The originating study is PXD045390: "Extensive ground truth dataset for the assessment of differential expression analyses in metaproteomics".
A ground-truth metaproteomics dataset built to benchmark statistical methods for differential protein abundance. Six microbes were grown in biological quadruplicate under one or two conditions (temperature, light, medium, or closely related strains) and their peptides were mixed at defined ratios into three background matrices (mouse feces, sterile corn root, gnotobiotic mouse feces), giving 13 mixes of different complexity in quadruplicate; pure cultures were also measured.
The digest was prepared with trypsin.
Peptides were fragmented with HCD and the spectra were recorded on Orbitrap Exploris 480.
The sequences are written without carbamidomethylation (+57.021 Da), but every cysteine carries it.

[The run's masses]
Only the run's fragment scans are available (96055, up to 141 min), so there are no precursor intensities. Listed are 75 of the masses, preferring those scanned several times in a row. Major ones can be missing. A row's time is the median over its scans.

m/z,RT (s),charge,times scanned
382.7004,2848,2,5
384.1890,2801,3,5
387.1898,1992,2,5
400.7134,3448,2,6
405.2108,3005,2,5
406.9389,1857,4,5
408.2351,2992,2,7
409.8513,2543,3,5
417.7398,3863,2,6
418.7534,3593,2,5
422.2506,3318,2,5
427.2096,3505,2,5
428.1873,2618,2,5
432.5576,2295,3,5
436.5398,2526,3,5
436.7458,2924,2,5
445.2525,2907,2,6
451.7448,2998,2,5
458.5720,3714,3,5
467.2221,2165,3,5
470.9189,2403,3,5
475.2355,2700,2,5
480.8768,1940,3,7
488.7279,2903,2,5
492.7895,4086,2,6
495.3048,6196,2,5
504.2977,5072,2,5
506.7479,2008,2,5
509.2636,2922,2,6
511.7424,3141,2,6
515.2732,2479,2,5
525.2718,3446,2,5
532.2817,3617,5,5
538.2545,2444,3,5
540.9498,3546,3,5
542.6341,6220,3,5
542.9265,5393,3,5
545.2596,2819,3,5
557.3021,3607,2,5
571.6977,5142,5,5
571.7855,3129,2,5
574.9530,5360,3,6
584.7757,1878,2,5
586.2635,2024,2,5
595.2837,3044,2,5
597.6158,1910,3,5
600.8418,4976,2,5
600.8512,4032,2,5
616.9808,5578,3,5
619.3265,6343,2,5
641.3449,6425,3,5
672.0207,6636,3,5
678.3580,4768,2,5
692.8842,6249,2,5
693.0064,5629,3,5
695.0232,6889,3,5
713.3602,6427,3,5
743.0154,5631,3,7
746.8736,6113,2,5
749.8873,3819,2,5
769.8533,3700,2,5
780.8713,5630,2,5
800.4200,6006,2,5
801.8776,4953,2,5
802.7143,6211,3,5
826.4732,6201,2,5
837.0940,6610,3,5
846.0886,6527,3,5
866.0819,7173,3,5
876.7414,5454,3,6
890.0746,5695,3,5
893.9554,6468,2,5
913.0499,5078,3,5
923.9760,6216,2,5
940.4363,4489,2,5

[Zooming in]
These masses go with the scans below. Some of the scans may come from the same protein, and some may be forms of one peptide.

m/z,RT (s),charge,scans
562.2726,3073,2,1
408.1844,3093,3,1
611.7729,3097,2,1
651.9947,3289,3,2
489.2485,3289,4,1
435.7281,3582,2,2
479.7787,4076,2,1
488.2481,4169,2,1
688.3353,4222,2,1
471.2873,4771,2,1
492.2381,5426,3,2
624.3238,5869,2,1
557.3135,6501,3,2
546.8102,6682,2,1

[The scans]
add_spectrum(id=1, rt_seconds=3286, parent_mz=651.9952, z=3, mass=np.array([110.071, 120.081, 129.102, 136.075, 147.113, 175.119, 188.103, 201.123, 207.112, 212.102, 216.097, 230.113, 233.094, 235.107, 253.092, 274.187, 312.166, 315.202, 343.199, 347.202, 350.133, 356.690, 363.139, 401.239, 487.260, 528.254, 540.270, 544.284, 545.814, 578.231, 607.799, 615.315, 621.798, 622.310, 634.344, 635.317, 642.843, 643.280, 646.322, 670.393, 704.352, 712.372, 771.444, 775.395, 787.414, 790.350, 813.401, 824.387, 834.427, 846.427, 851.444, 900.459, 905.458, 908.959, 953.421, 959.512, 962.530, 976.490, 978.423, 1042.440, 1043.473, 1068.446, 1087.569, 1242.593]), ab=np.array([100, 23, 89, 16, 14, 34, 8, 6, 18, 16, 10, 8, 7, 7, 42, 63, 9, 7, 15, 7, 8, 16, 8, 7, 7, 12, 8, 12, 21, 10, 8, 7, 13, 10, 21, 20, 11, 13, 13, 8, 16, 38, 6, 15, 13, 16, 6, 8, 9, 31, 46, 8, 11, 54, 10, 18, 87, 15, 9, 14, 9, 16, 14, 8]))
Peaks accounted for: 175.119 is y1; 487.260 is y5; 615.315 is y6; 712.372 is y7; 356.690 is y7^2; 787.414 is y14^2; 851.444 is y15^2; 908.959 is y16^2; 253.092 is b2; 540.270 is b9^2; 1242.593 is b10; 621.798 is b10^2; 813.401 is b14^2; 312.166 is y3-NH3; 207.112 is y4-NH3^2; 363.139 is b3-H2O; 646.322 is precursor-NH3^3; 110.071 is H immonium; 120.081 is F immonium; 136.075 is Y immonium
Peptide: HDQFLRPANYPQGTPGR
How sure: firm, 99%
Other possibilities: n/a

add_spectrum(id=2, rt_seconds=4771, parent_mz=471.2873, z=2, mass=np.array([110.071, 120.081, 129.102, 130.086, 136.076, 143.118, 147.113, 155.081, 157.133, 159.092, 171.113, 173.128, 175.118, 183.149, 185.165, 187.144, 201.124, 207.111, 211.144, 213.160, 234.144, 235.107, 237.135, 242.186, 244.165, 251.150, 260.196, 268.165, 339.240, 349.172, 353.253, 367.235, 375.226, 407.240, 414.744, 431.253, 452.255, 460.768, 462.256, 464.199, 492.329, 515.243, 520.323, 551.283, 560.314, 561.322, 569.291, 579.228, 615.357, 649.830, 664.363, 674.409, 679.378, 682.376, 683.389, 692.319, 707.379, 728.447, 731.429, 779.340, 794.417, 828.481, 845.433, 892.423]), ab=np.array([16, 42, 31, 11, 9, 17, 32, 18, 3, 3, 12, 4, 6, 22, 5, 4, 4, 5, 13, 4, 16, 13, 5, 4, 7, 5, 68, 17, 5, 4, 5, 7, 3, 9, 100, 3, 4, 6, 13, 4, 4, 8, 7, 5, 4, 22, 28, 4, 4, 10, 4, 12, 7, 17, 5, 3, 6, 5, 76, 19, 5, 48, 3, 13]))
Peaks accounted for: 147.113 is y1; 260.196 is y2; 375.226 is y3; 462.256 is y4; 561.322 is y5; 674.409 is y6; 731.429 is y7; 828.481 is y8; 414.744 is y8^2; 211.144 is b2; 268.165 is b3; 682.376 is b7; 129.102 is y1-H2O; 130.086 is y1-NH3; 242.186 is y2-H2O; 664.363 is b7-H2O; 183.149 is a2; 155.081 is internal PG; 185.165 is internal LV-CO; 213.160 is internal LV; 367.235 is internal PGLV; 569.291 is internal PGLVSD
Peptide: LPGLVSDLK
How sure: firm, 99%
Other possibilities: n/a
Likely interfering peptide: LGLVHISIDDDSK (3+), giving 171.113 is b2; 234.144 is y2; 349.172 is y3; 464.199 is y4; 520.323 is b5; 579.228 is y5; 779.340 is y7; 892.423 is y8

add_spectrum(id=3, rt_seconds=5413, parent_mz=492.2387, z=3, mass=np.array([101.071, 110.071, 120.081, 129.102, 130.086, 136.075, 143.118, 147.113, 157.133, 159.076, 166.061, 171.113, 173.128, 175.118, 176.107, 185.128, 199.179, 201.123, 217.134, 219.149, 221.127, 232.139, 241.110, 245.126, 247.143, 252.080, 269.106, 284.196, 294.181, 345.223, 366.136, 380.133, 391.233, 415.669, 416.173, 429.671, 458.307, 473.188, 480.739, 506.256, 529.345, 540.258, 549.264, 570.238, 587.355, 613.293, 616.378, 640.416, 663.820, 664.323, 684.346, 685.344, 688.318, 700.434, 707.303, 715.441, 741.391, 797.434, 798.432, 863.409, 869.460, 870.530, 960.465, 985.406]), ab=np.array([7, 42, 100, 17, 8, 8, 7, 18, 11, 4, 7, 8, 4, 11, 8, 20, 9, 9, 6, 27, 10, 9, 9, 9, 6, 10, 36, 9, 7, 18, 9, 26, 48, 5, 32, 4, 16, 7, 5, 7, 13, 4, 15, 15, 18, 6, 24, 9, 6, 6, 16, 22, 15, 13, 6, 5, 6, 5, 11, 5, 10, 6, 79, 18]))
Peaks accounted for: 147.113 is y1; 294.181 is y2; 391.233 is y3; 506.256 is y4; 863.409 is y7; 960.465 is y8; 480.739 is y8^2; 549.264 is y9^2; 688.318 is y11^2; 247.143 is b2; 129.102 is y1-H2O; 130.086 is y1-NH3; 540.258 is y9-H2O^2; 219.149 is a2; 217.134 is internal PF-CO; 241.110 is internal MH-CO; 245.126 is internal PF; 269.106 is internal MH; 416.173 is internal FMH; 473.188 is internal ELDD; 570.238 is internal PELDD; 110.071 is H immonium; 120.081 is F immonium
Peptide: VFMHPELDDPFK
How sure: firm, 99%
Other possibilities: n/a

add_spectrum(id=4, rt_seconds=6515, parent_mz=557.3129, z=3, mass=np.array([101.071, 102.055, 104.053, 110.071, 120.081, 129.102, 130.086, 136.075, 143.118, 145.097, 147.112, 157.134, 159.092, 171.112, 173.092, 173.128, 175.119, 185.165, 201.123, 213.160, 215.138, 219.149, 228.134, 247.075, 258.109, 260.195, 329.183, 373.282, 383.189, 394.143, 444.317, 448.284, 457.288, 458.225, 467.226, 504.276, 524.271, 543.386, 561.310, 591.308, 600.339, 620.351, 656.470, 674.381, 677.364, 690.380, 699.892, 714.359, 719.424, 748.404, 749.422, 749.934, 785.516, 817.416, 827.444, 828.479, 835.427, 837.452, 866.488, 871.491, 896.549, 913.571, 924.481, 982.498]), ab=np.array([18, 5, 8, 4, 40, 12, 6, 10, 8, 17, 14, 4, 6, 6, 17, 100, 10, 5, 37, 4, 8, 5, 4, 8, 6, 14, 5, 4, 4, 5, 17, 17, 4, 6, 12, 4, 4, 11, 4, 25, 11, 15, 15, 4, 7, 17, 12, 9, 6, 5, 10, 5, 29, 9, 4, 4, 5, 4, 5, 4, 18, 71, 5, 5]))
Compared with scan 2, this peptide measures about 728.36 Da heavier. The peaks in common include that scan's y1, y2 and y8.
Peaks accounted for: 147.112 is y1; 260.195 is y2; 828.479 is y8; 699.892 is y12^2; 749.422 is y13^2; 173.092 is b2; 129.102 is y1-H2O; 130.086 is y1-NH3; 145.097 is a2; 159.092 is W immonium
Peptide: TAVWDRLPGLVSDLK
How sure: good, 90%
Other possibilities: n/a
Likely interfering peptide: TVQELVALLK (2+), giving 201.123 is b2; 329.183 is b3; 373.282 is y3; 444.317 is y4; 458.225 is b4; 543.386 is y5; 656.470 is y6; 785.516 is y7; 913.571 is y8

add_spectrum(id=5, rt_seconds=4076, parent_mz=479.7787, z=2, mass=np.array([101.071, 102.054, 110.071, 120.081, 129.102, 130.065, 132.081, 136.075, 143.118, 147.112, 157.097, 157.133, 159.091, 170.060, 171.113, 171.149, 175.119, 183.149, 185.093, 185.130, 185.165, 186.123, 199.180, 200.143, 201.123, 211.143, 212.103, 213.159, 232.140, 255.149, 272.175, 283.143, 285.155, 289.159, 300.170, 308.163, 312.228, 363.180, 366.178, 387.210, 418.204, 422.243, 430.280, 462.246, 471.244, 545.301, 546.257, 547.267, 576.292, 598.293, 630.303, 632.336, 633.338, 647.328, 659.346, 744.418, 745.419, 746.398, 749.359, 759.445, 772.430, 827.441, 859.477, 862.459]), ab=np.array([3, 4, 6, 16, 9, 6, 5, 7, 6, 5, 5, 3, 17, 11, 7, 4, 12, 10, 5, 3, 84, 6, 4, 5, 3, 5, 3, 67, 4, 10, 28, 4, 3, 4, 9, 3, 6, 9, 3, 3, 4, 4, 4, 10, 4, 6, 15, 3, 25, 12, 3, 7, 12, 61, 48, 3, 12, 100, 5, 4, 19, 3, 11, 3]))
Peaks accounted for: 175.119 is y1; 232.140 is y2; 363.180 is y3; 462.246 is y4; 576.292 is y5; 647.328 is y6; 746.398 is y7; 859.477 is y8; 213.159 is b2; 312.228 is b3; 630.303 is y6-NH3; 185.165 is a2; 143.118 is internal VA-CO; 171.113 is internal VA; 285.155 is internal VAN
Peptide: VLVANVMGR
How sure: firm, 99%
Other possibilities: n/a

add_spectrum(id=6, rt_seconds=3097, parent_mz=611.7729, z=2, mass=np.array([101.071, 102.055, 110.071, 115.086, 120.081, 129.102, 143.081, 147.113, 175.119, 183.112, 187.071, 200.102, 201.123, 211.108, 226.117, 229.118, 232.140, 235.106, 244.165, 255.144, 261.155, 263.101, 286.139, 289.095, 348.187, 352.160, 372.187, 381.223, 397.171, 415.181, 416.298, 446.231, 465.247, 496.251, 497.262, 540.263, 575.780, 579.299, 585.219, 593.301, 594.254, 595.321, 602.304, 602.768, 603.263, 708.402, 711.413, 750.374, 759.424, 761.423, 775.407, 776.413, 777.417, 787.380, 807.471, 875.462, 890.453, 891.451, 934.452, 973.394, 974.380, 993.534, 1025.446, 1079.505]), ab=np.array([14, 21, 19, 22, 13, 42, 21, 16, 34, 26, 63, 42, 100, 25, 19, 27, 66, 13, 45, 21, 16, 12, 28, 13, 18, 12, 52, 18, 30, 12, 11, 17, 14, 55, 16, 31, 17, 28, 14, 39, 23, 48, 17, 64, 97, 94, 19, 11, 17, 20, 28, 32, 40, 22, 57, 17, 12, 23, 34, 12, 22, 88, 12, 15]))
Peaks accounted for: 175.119 is y1; 232.140 is y2; 446.231 is y4; 593.301 is y5; 787.380 is y7; 934.452 is y8; 289.095 is b2; 973.394 is b8-H2O; 974.380 is b8-NH3; 101.071 is a1; 602.768 is precursor-H2O^2; 603.263 is precursor-NH3^2; 110.071 is H immonium; 120.081 is F immonium
Peptide: QCFGHFVDGR
How sure: firm, 99%
Other possibilities: n/a
Likely interfering peptide: EVGEVLVDHPK (2+), giving 147.113 is y1; 229.118 is b2; 244.165 is y2; 286.139 is b3; 381.223 is y3; 415.181 is b4; 496.251 is y4; 595.321 is y5; 708.402 is y6; 807.471 is y7; 993.534 is y9

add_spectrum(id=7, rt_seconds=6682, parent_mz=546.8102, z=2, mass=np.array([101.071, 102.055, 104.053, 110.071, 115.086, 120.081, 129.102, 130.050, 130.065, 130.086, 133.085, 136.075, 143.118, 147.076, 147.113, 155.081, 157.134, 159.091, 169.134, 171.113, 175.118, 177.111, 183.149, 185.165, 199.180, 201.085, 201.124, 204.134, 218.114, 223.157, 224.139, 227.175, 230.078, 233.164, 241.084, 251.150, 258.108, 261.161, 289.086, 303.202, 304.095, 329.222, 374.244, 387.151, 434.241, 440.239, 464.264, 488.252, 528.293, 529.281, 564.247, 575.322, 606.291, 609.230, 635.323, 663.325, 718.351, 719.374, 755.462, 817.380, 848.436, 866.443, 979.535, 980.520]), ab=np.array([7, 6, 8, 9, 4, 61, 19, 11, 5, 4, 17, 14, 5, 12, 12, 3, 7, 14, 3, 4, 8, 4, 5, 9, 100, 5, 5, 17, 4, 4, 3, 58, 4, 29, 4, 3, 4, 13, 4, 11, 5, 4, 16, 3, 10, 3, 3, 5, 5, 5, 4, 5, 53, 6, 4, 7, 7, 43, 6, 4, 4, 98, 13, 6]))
Peaks accounted for: 147.113 is y1; 204.134 is y2; 303.202 is y3; 434.241 is y4; 606.291 is y6; 719.374 is y7; 866.443 is y8; 979.535 is y9; 227.175 is b2; 374.244 is b3; 129.102 is y1-H2O; 130.086 is y1-NH3; 848.436 is y8-H2O; 199.180 is a2; 143.118 is internal LG-CO; 171.113 is internal LG; 233.164 is internal LF-CO; 261.161 is internal LF; 304.095 is internal GDM; 104.053 is M immonium; 120.081 is F immonium
Peptide: LLFLGDMVGK
How sure: firm, 99%
Other possibilities: n/a

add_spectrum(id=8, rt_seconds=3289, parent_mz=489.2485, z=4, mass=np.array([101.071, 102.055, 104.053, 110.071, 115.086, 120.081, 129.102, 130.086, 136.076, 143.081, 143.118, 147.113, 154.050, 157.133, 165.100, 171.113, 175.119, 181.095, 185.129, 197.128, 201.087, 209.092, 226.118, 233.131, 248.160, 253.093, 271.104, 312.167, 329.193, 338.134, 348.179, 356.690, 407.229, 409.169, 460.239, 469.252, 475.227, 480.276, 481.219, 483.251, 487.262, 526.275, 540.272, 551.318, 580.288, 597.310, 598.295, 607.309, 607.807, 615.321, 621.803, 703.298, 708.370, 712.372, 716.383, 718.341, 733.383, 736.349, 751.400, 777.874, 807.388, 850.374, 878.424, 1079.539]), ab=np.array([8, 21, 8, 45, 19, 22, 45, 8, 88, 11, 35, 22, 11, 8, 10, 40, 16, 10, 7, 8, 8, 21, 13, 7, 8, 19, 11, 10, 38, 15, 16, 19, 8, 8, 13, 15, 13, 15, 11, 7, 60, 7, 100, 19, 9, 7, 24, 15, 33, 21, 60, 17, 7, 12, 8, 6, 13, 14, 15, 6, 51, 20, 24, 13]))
The same neutral mass as scan 1, at another charge and at about the same time. Shared peaks include scan 1's b2, b9^2, b10^2, y1, y5, y6, y7 and y7^2.
Peaks accounted for: 175.119 is y1; 329.193 is y3; 165.100 is y3^2; 487.262 is y5; 615.321 is y6; 712.372 is y7; 356.690 is y7^2; 253.093 is b2; 483.251 is b8^2; 1079.539 is b9; 540.272 is b9^2; 621.803 is b10^2; 312.167 is y3-NH3; 469.252 is y5-H2O; 597.310 is y6-H2O; 598.295 is y6-NH3; 348.179 is y7-NH3^2; 226.118 is internal PQ; 101.071 is Q immonium; 110.071 is H immonium; 120.081 is F immonium; 136.076 is Y immonium
Peptide: HDQFLRPANYPQGTPGR
How sure: firm, 99%
Other possibilities: n/a

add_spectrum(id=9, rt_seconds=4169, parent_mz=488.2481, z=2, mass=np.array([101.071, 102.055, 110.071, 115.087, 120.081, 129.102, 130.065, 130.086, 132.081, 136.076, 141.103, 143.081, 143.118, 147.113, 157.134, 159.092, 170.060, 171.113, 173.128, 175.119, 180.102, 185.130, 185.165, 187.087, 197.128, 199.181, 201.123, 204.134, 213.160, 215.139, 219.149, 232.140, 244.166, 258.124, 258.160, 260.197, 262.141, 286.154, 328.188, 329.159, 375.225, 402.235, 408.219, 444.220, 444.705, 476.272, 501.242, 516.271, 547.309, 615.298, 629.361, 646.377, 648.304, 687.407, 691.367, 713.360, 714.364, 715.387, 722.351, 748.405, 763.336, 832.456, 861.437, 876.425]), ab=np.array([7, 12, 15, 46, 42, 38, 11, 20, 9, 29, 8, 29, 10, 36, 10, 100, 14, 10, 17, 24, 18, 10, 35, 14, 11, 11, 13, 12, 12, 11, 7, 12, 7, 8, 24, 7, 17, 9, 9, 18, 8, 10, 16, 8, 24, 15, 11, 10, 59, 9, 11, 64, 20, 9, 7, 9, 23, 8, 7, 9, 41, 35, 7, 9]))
Peaks accounted for: 175.119 is y1; 232.140 is y2; 444.220 is y4; 501.242 is y5; 648.304 is y6; 763.336 is y7; 876.425 is y8; 213.160 is b2; 328.188 is b3; 329.159 is y3-H2O; 185.165 is a2; 120.081 is F immonium
Peptide: VLDFGPDGR
How sure: firm, 99%
Other possibilities: n/a

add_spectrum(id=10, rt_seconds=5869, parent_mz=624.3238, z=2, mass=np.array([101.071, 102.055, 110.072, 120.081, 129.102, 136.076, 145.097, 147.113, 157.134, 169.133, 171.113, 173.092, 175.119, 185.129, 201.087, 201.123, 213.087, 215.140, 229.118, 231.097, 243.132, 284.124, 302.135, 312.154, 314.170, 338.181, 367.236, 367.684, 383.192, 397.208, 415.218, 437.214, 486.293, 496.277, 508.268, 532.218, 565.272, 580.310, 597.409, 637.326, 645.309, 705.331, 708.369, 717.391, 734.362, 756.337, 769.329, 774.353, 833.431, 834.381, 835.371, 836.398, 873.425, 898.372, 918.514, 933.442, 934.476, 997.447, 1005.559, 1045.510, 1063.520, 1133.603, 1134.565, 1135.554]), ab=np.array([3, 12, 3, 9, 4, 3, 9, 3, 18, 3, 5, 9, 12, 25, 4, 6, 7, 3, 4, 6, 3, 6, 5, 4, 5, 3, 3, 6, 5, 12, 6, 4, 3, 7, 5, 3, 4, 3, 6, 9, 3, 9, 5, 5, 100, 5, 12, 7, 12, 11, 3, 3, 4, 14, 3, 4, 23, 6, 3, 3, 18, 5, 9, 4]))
Peaks accounted for: 175.119 is y1; 508.268 is y3; 734.362 is y5; 367.684 is y5^2; 833.431 is y6; 934.476 is y7; 1063.520 is y8; 1134.565 is y9; 185.129 is b2; 314.170 is b3; 415.218 is b4; 1045.510 is y8-H2O; 397.208 is b4-H2O; 496.277 is b5-H2O; 157.134 is a2; 201.087 is internal AE; 201.123 is internal TV; 213.087 is internal ET-H2O; 231.097 is internal ET; 102.055 is E immonium; 120.081 is F immonium
Peptide: LAETVPEFWR
How sure: firm, 99%
Other possibilities: n/a
Likely interfering peptide: TAETELEVVEGM[Oxidation]QFDR (3+), giving 173.092 is b2; 302.135 is b3; 437.214 is y3; 565.272 is y4; 645.309 is b6; 769.329 is y6; 774.353 is b7; 873.425 is b8; 898.372 is y7; 997.447 is y8

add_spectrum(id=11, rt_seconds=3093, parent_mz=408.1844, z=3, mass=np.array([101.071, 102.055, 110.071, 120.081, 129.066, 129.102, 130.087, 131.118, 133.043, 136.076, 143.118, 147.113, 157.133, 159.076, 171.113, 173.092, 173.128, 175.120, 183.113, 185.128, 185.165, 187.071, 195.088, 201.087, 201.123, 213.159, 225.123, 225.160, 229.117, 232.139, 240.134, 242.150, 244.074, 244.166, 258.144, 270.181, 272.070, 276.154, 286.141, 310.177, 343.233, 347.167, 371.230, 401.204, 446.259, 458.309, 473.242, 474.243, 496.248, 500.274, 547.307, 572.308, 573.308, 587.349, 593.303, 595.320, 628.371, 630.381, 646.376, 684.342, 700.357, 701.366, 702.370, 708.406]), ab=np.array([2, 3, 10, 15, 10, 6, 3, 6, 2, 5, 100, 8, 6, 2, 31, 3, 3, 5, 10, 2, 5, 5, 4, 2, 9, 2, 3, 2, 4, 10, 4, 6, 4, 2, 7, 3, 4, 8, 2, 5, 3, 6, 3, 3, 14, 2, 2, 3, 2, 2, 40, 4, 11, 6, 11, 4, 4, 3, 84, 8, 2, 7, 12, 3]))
The same neutral mass as scan 6, in a different charge state and at about the same time. The peaks in common include that scan's y1, y2 and y5.
Peaks accounted for: 175.120 is y1; 232.139 is y2; 347.167 is y3; 593.303 is y5; 272.070 is b2-NH3; 101.071 is a1; 110.071 is H immonium; 120.081 is F immonium; 133.043 is C(cam) immonium
Peptide: QCFGHFVDGR
How sure: good, 90%
Other possibilities: n/a
Likely interfering peptide: EVGEVLVDHPK (3+), giving 147.113 is y1; 229.117 is b2; 244.166 is y2; 286.141 is b3; 496.248 is y4; 595.320 is y5; 708.406 is y6

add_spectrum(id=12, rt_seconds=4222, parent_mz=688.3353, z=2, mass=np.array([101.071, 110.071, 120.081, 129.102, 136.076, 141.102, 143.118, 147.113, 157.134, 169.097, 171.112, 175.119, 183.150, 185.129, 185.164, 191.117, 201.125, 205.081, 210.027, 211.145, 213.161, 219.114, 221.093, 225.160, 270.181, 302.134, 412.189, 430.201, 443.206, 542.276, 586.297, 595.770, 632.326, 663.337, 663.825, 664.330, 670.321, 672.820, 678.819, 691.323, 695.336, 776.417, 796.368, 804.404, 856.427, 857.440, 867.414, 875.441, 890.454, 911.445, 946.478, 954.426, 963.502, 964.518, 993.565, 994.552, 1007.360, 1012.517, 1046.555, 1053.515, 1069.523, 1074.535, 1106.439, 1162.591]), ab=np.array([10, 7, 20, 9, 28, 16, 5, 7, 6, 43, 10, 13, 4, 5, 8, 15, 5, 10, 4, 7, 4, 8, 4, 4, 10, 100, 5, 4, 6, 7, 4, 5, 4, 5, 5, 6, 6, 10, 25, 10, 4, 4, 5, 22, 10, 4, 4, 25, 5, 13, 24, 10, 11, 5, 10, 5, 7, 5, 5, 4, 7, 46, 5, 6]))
Peaks accounted for: 205.081 is y2; 302.134 is y3; 219.114 is b2; 691.323 is b6; 804.404 is b7; 875.441 is b8; 946.478 is b9; 1074.535 is b10; 586.297 is b11^2; 191.117 is a2; 141.102 is internal PA-CO; 157.134 is internal LA-CO; 169.097 is internal PA; 185.129 is internal LA; 101.071 is Q immonium; 110.071 is H immonium; 120.081 is F immonium; 136.076 is Y immonium
Peptide: AFYATHLAAQPAD
How sure: firm, 99%
Other possibilities: n/a

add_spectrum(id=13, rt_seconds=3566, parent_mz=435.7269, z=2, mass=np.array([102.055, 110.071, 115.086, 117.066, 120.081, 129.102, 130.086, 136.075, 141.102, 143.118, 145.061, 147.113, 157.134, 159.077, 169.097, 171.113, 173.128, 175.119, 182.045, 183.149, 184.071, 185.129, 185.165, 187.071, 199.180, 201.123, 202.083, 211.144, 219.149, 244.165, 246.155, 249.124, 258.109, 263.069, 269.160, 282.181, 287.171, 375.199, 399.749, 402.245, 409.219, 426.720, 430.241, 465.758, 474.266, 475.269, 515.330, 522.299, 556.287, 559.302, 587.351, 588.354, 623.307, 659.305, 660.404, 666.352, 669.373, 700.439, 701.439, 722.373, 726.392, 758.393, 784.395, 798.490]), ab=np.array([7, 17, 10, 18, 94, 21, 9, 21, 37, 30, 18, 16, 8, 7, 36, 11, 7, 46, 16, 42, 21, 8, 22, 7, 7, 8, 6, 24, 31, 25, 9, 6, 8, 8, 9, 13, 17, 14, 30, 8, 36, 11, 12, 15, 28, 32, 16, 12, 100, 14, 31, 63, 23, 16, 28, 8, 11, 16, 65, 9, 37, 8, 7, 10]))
Peaks accounted for: 175.119 is y1; 246.155 is y2; 409.219 is y3; 556.287 is y4; 669.373 is y5; 726.392 is y6; 145.061 is b2; 202.083 is b3; 184.071 is b3-H2O; 117.066 is a2; 426.720 is precursor-H2O^2; 120.081 is F immonium; 136.075 is Y immonium
Peptide: GSGLFYAR
How sure: firm, 99%
Other possibilities: n/a
Likely interfering peptide: APLLVAER (2+), giving 169.097 is b2; 282.181 is b3; 375.199 is y3; 474.266 is y4; 587.351 is y5; 700.439 is y6

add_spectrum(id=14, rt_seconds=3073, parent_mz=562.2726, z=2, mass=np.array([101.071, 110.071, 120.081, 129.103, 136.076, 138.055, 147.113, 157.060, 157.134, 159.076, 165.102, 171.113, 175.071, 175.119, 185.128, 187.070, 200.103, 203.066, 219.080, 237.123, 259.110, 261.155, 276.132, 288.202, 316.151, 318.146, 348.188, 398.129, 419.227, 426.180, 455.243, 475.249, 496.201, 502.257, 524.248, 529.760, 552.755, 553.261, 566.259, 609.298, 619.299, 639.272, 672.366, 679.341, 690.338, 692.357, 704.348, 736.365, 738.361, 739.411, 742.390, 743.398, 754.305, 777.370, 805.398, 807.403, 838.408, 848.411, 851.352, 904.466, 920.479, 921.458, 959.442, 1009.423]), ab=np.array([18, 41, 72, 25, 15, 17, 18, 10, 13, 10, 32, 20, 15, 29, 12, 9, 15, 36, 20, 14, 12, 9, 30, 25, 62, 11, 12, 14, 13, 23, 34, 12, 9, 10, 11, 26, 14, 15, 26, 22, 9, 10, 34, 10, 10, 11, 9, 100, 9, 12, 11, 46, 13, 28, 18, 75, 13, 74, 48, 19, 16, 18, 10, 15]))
Peaks accounted for: 175.119 is y1; 288.202 is y2; 619.299 is y5; 690.338 is y6; 777.370 is y7; 848.411 is y8; 276.132 is b2; 959.442 is y9-NH3; 259.110 is b2-NH3; 553.261 is precursor-H2O^2; 101.071 is Q immonium; 120.081 is F immonium
Peptide: FQASATDDIR
How sure: good, 95%
Other possibilities: n/a
Likely interfering peptide: SDLAGIM[Oxidation]ASNK (2+), giving 147.113 is y1; 203.066 is b2; 261.155 is y2; 316.151 is b3; 348.188 is y3; 566.259 is y5; 679.341 is y6; 736.365 is y7; 807.403 is y8; 920.479 is y9

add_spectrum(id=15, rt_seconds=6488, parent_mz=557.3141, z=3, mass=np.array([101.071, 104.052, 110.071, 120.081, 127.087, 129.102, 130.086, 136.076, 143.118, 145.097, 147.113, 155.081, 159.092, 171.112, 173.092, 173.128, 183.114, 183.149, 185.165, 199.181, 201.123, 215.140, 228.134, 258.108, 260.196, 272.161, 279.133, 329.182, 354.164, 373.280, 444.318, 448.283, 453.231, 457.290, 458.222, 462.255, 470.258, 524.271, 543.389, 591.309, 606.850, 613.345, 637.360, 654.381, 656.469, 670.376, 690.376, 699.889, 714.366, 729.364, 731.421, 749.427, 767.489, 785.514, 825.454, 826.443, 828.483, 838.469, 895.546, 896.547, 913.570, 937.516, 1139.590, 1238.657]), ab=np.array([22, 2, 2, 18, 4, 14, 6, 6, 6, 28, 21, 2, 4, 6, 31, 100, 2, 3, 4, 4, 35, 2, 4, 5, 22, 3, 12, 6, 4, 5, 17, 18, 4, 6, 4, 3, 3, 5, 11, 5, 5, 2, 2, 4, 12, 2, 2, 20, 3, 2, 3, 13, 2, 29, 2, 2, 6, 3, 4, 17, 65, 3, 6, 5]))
Same precursor as scan 4 and at about the same time. The peaks in common include that scan's b2, y1, y2, y8, y12^2 and y13^2.
Peaks accounted for: 147.113 is y1; 260.196 is y2; 462.255 is y4; 731.421 is y7; 828.483 is y8; 606.850 is y11^2; 699.889 is y12^2; 749.427 is y13^2; 173.092 is b2; 272.161 is b3; 729.364 is b6; 470.258 is b8^2; 129.102 is y1-H2O; 130.086 is y1-NH3; 155.081 is b2-H2O; 145.097 is a2; 159.092 is W immonium
Peptide: TAVWDRLPGLVSDLK
How sure: firm, 99%
Other possibilities: n/a
Likely interfering peptide: TVQELVALLK (2+), giving 201.123 is b2; 329.182 is b3; 373.280 is y3; 444.318 is y4; 458.222 is b4; 543.389 is y5; 656.469 is y6; 670.376 is b6; 785.514 is y7; 913.570 is y8

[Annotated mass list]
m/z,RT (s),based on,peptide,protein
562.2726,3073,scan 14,FQASATDDIR,Exported peptidase (Q1MMF9)
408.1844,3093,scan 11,QCFGHFVDGR,Phosphatase (Q1MC62)
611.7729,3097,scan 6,QCFGHFVDGR,Phosphatase (Q1MC62)
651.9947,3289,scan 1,HDQFLRPANYPQGTPGR,Phosphatase (Q1MC62)
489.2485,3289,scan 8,HDQFLRPANYPQGTPGR,Phosphatase (Q1MC62)
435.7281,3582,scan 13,GSGLFYAR,Phosphatase (Q1MC62)
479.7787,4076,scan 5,VLVANVMGR,Phosphatase (Q1MC62)
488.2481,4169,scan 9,VLDFGPDGR,Exported peptidase (Q1MMF9)
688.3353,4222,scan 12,AFYATHLAAQPAD,Exported peptidase (Q1MMF9)
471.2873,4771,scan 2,LPGLVSDLK,Phosphatase (Q1MC62)
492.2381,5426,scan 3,VFMHPELDDPFK,Phosphatase (Q1MC62)
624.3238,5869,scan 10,LAETVPEFWR,Phosphatase (Q1MC62)
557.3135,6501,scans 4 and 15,TAVWDRLPGLVSDLK,Phosphatase (Q1MC62)
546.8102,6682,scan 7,LLFLGDMVGK,Phosphatase (Q1MC62)

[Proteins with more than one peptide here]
- Scans 1, 2, 3, 4, 5, 6, 7, 8, 10, 11, 13 and 15: 9 peptides of Phosphatase (RL3980, Q1MC62, Rhizobium johnstonii). These scans cover residues 3-12, 16-30, 82-106, 111-131, 162-171 and 265-274 of its 274 residues.
- Scans 9, 12 and 14: 3 peptides of Exported peptidase (RL0352, Q1MMF9, Rhizobium johnstonii). These scans cover residues 124-132, 418-427 and 497-509 of its 509 residues.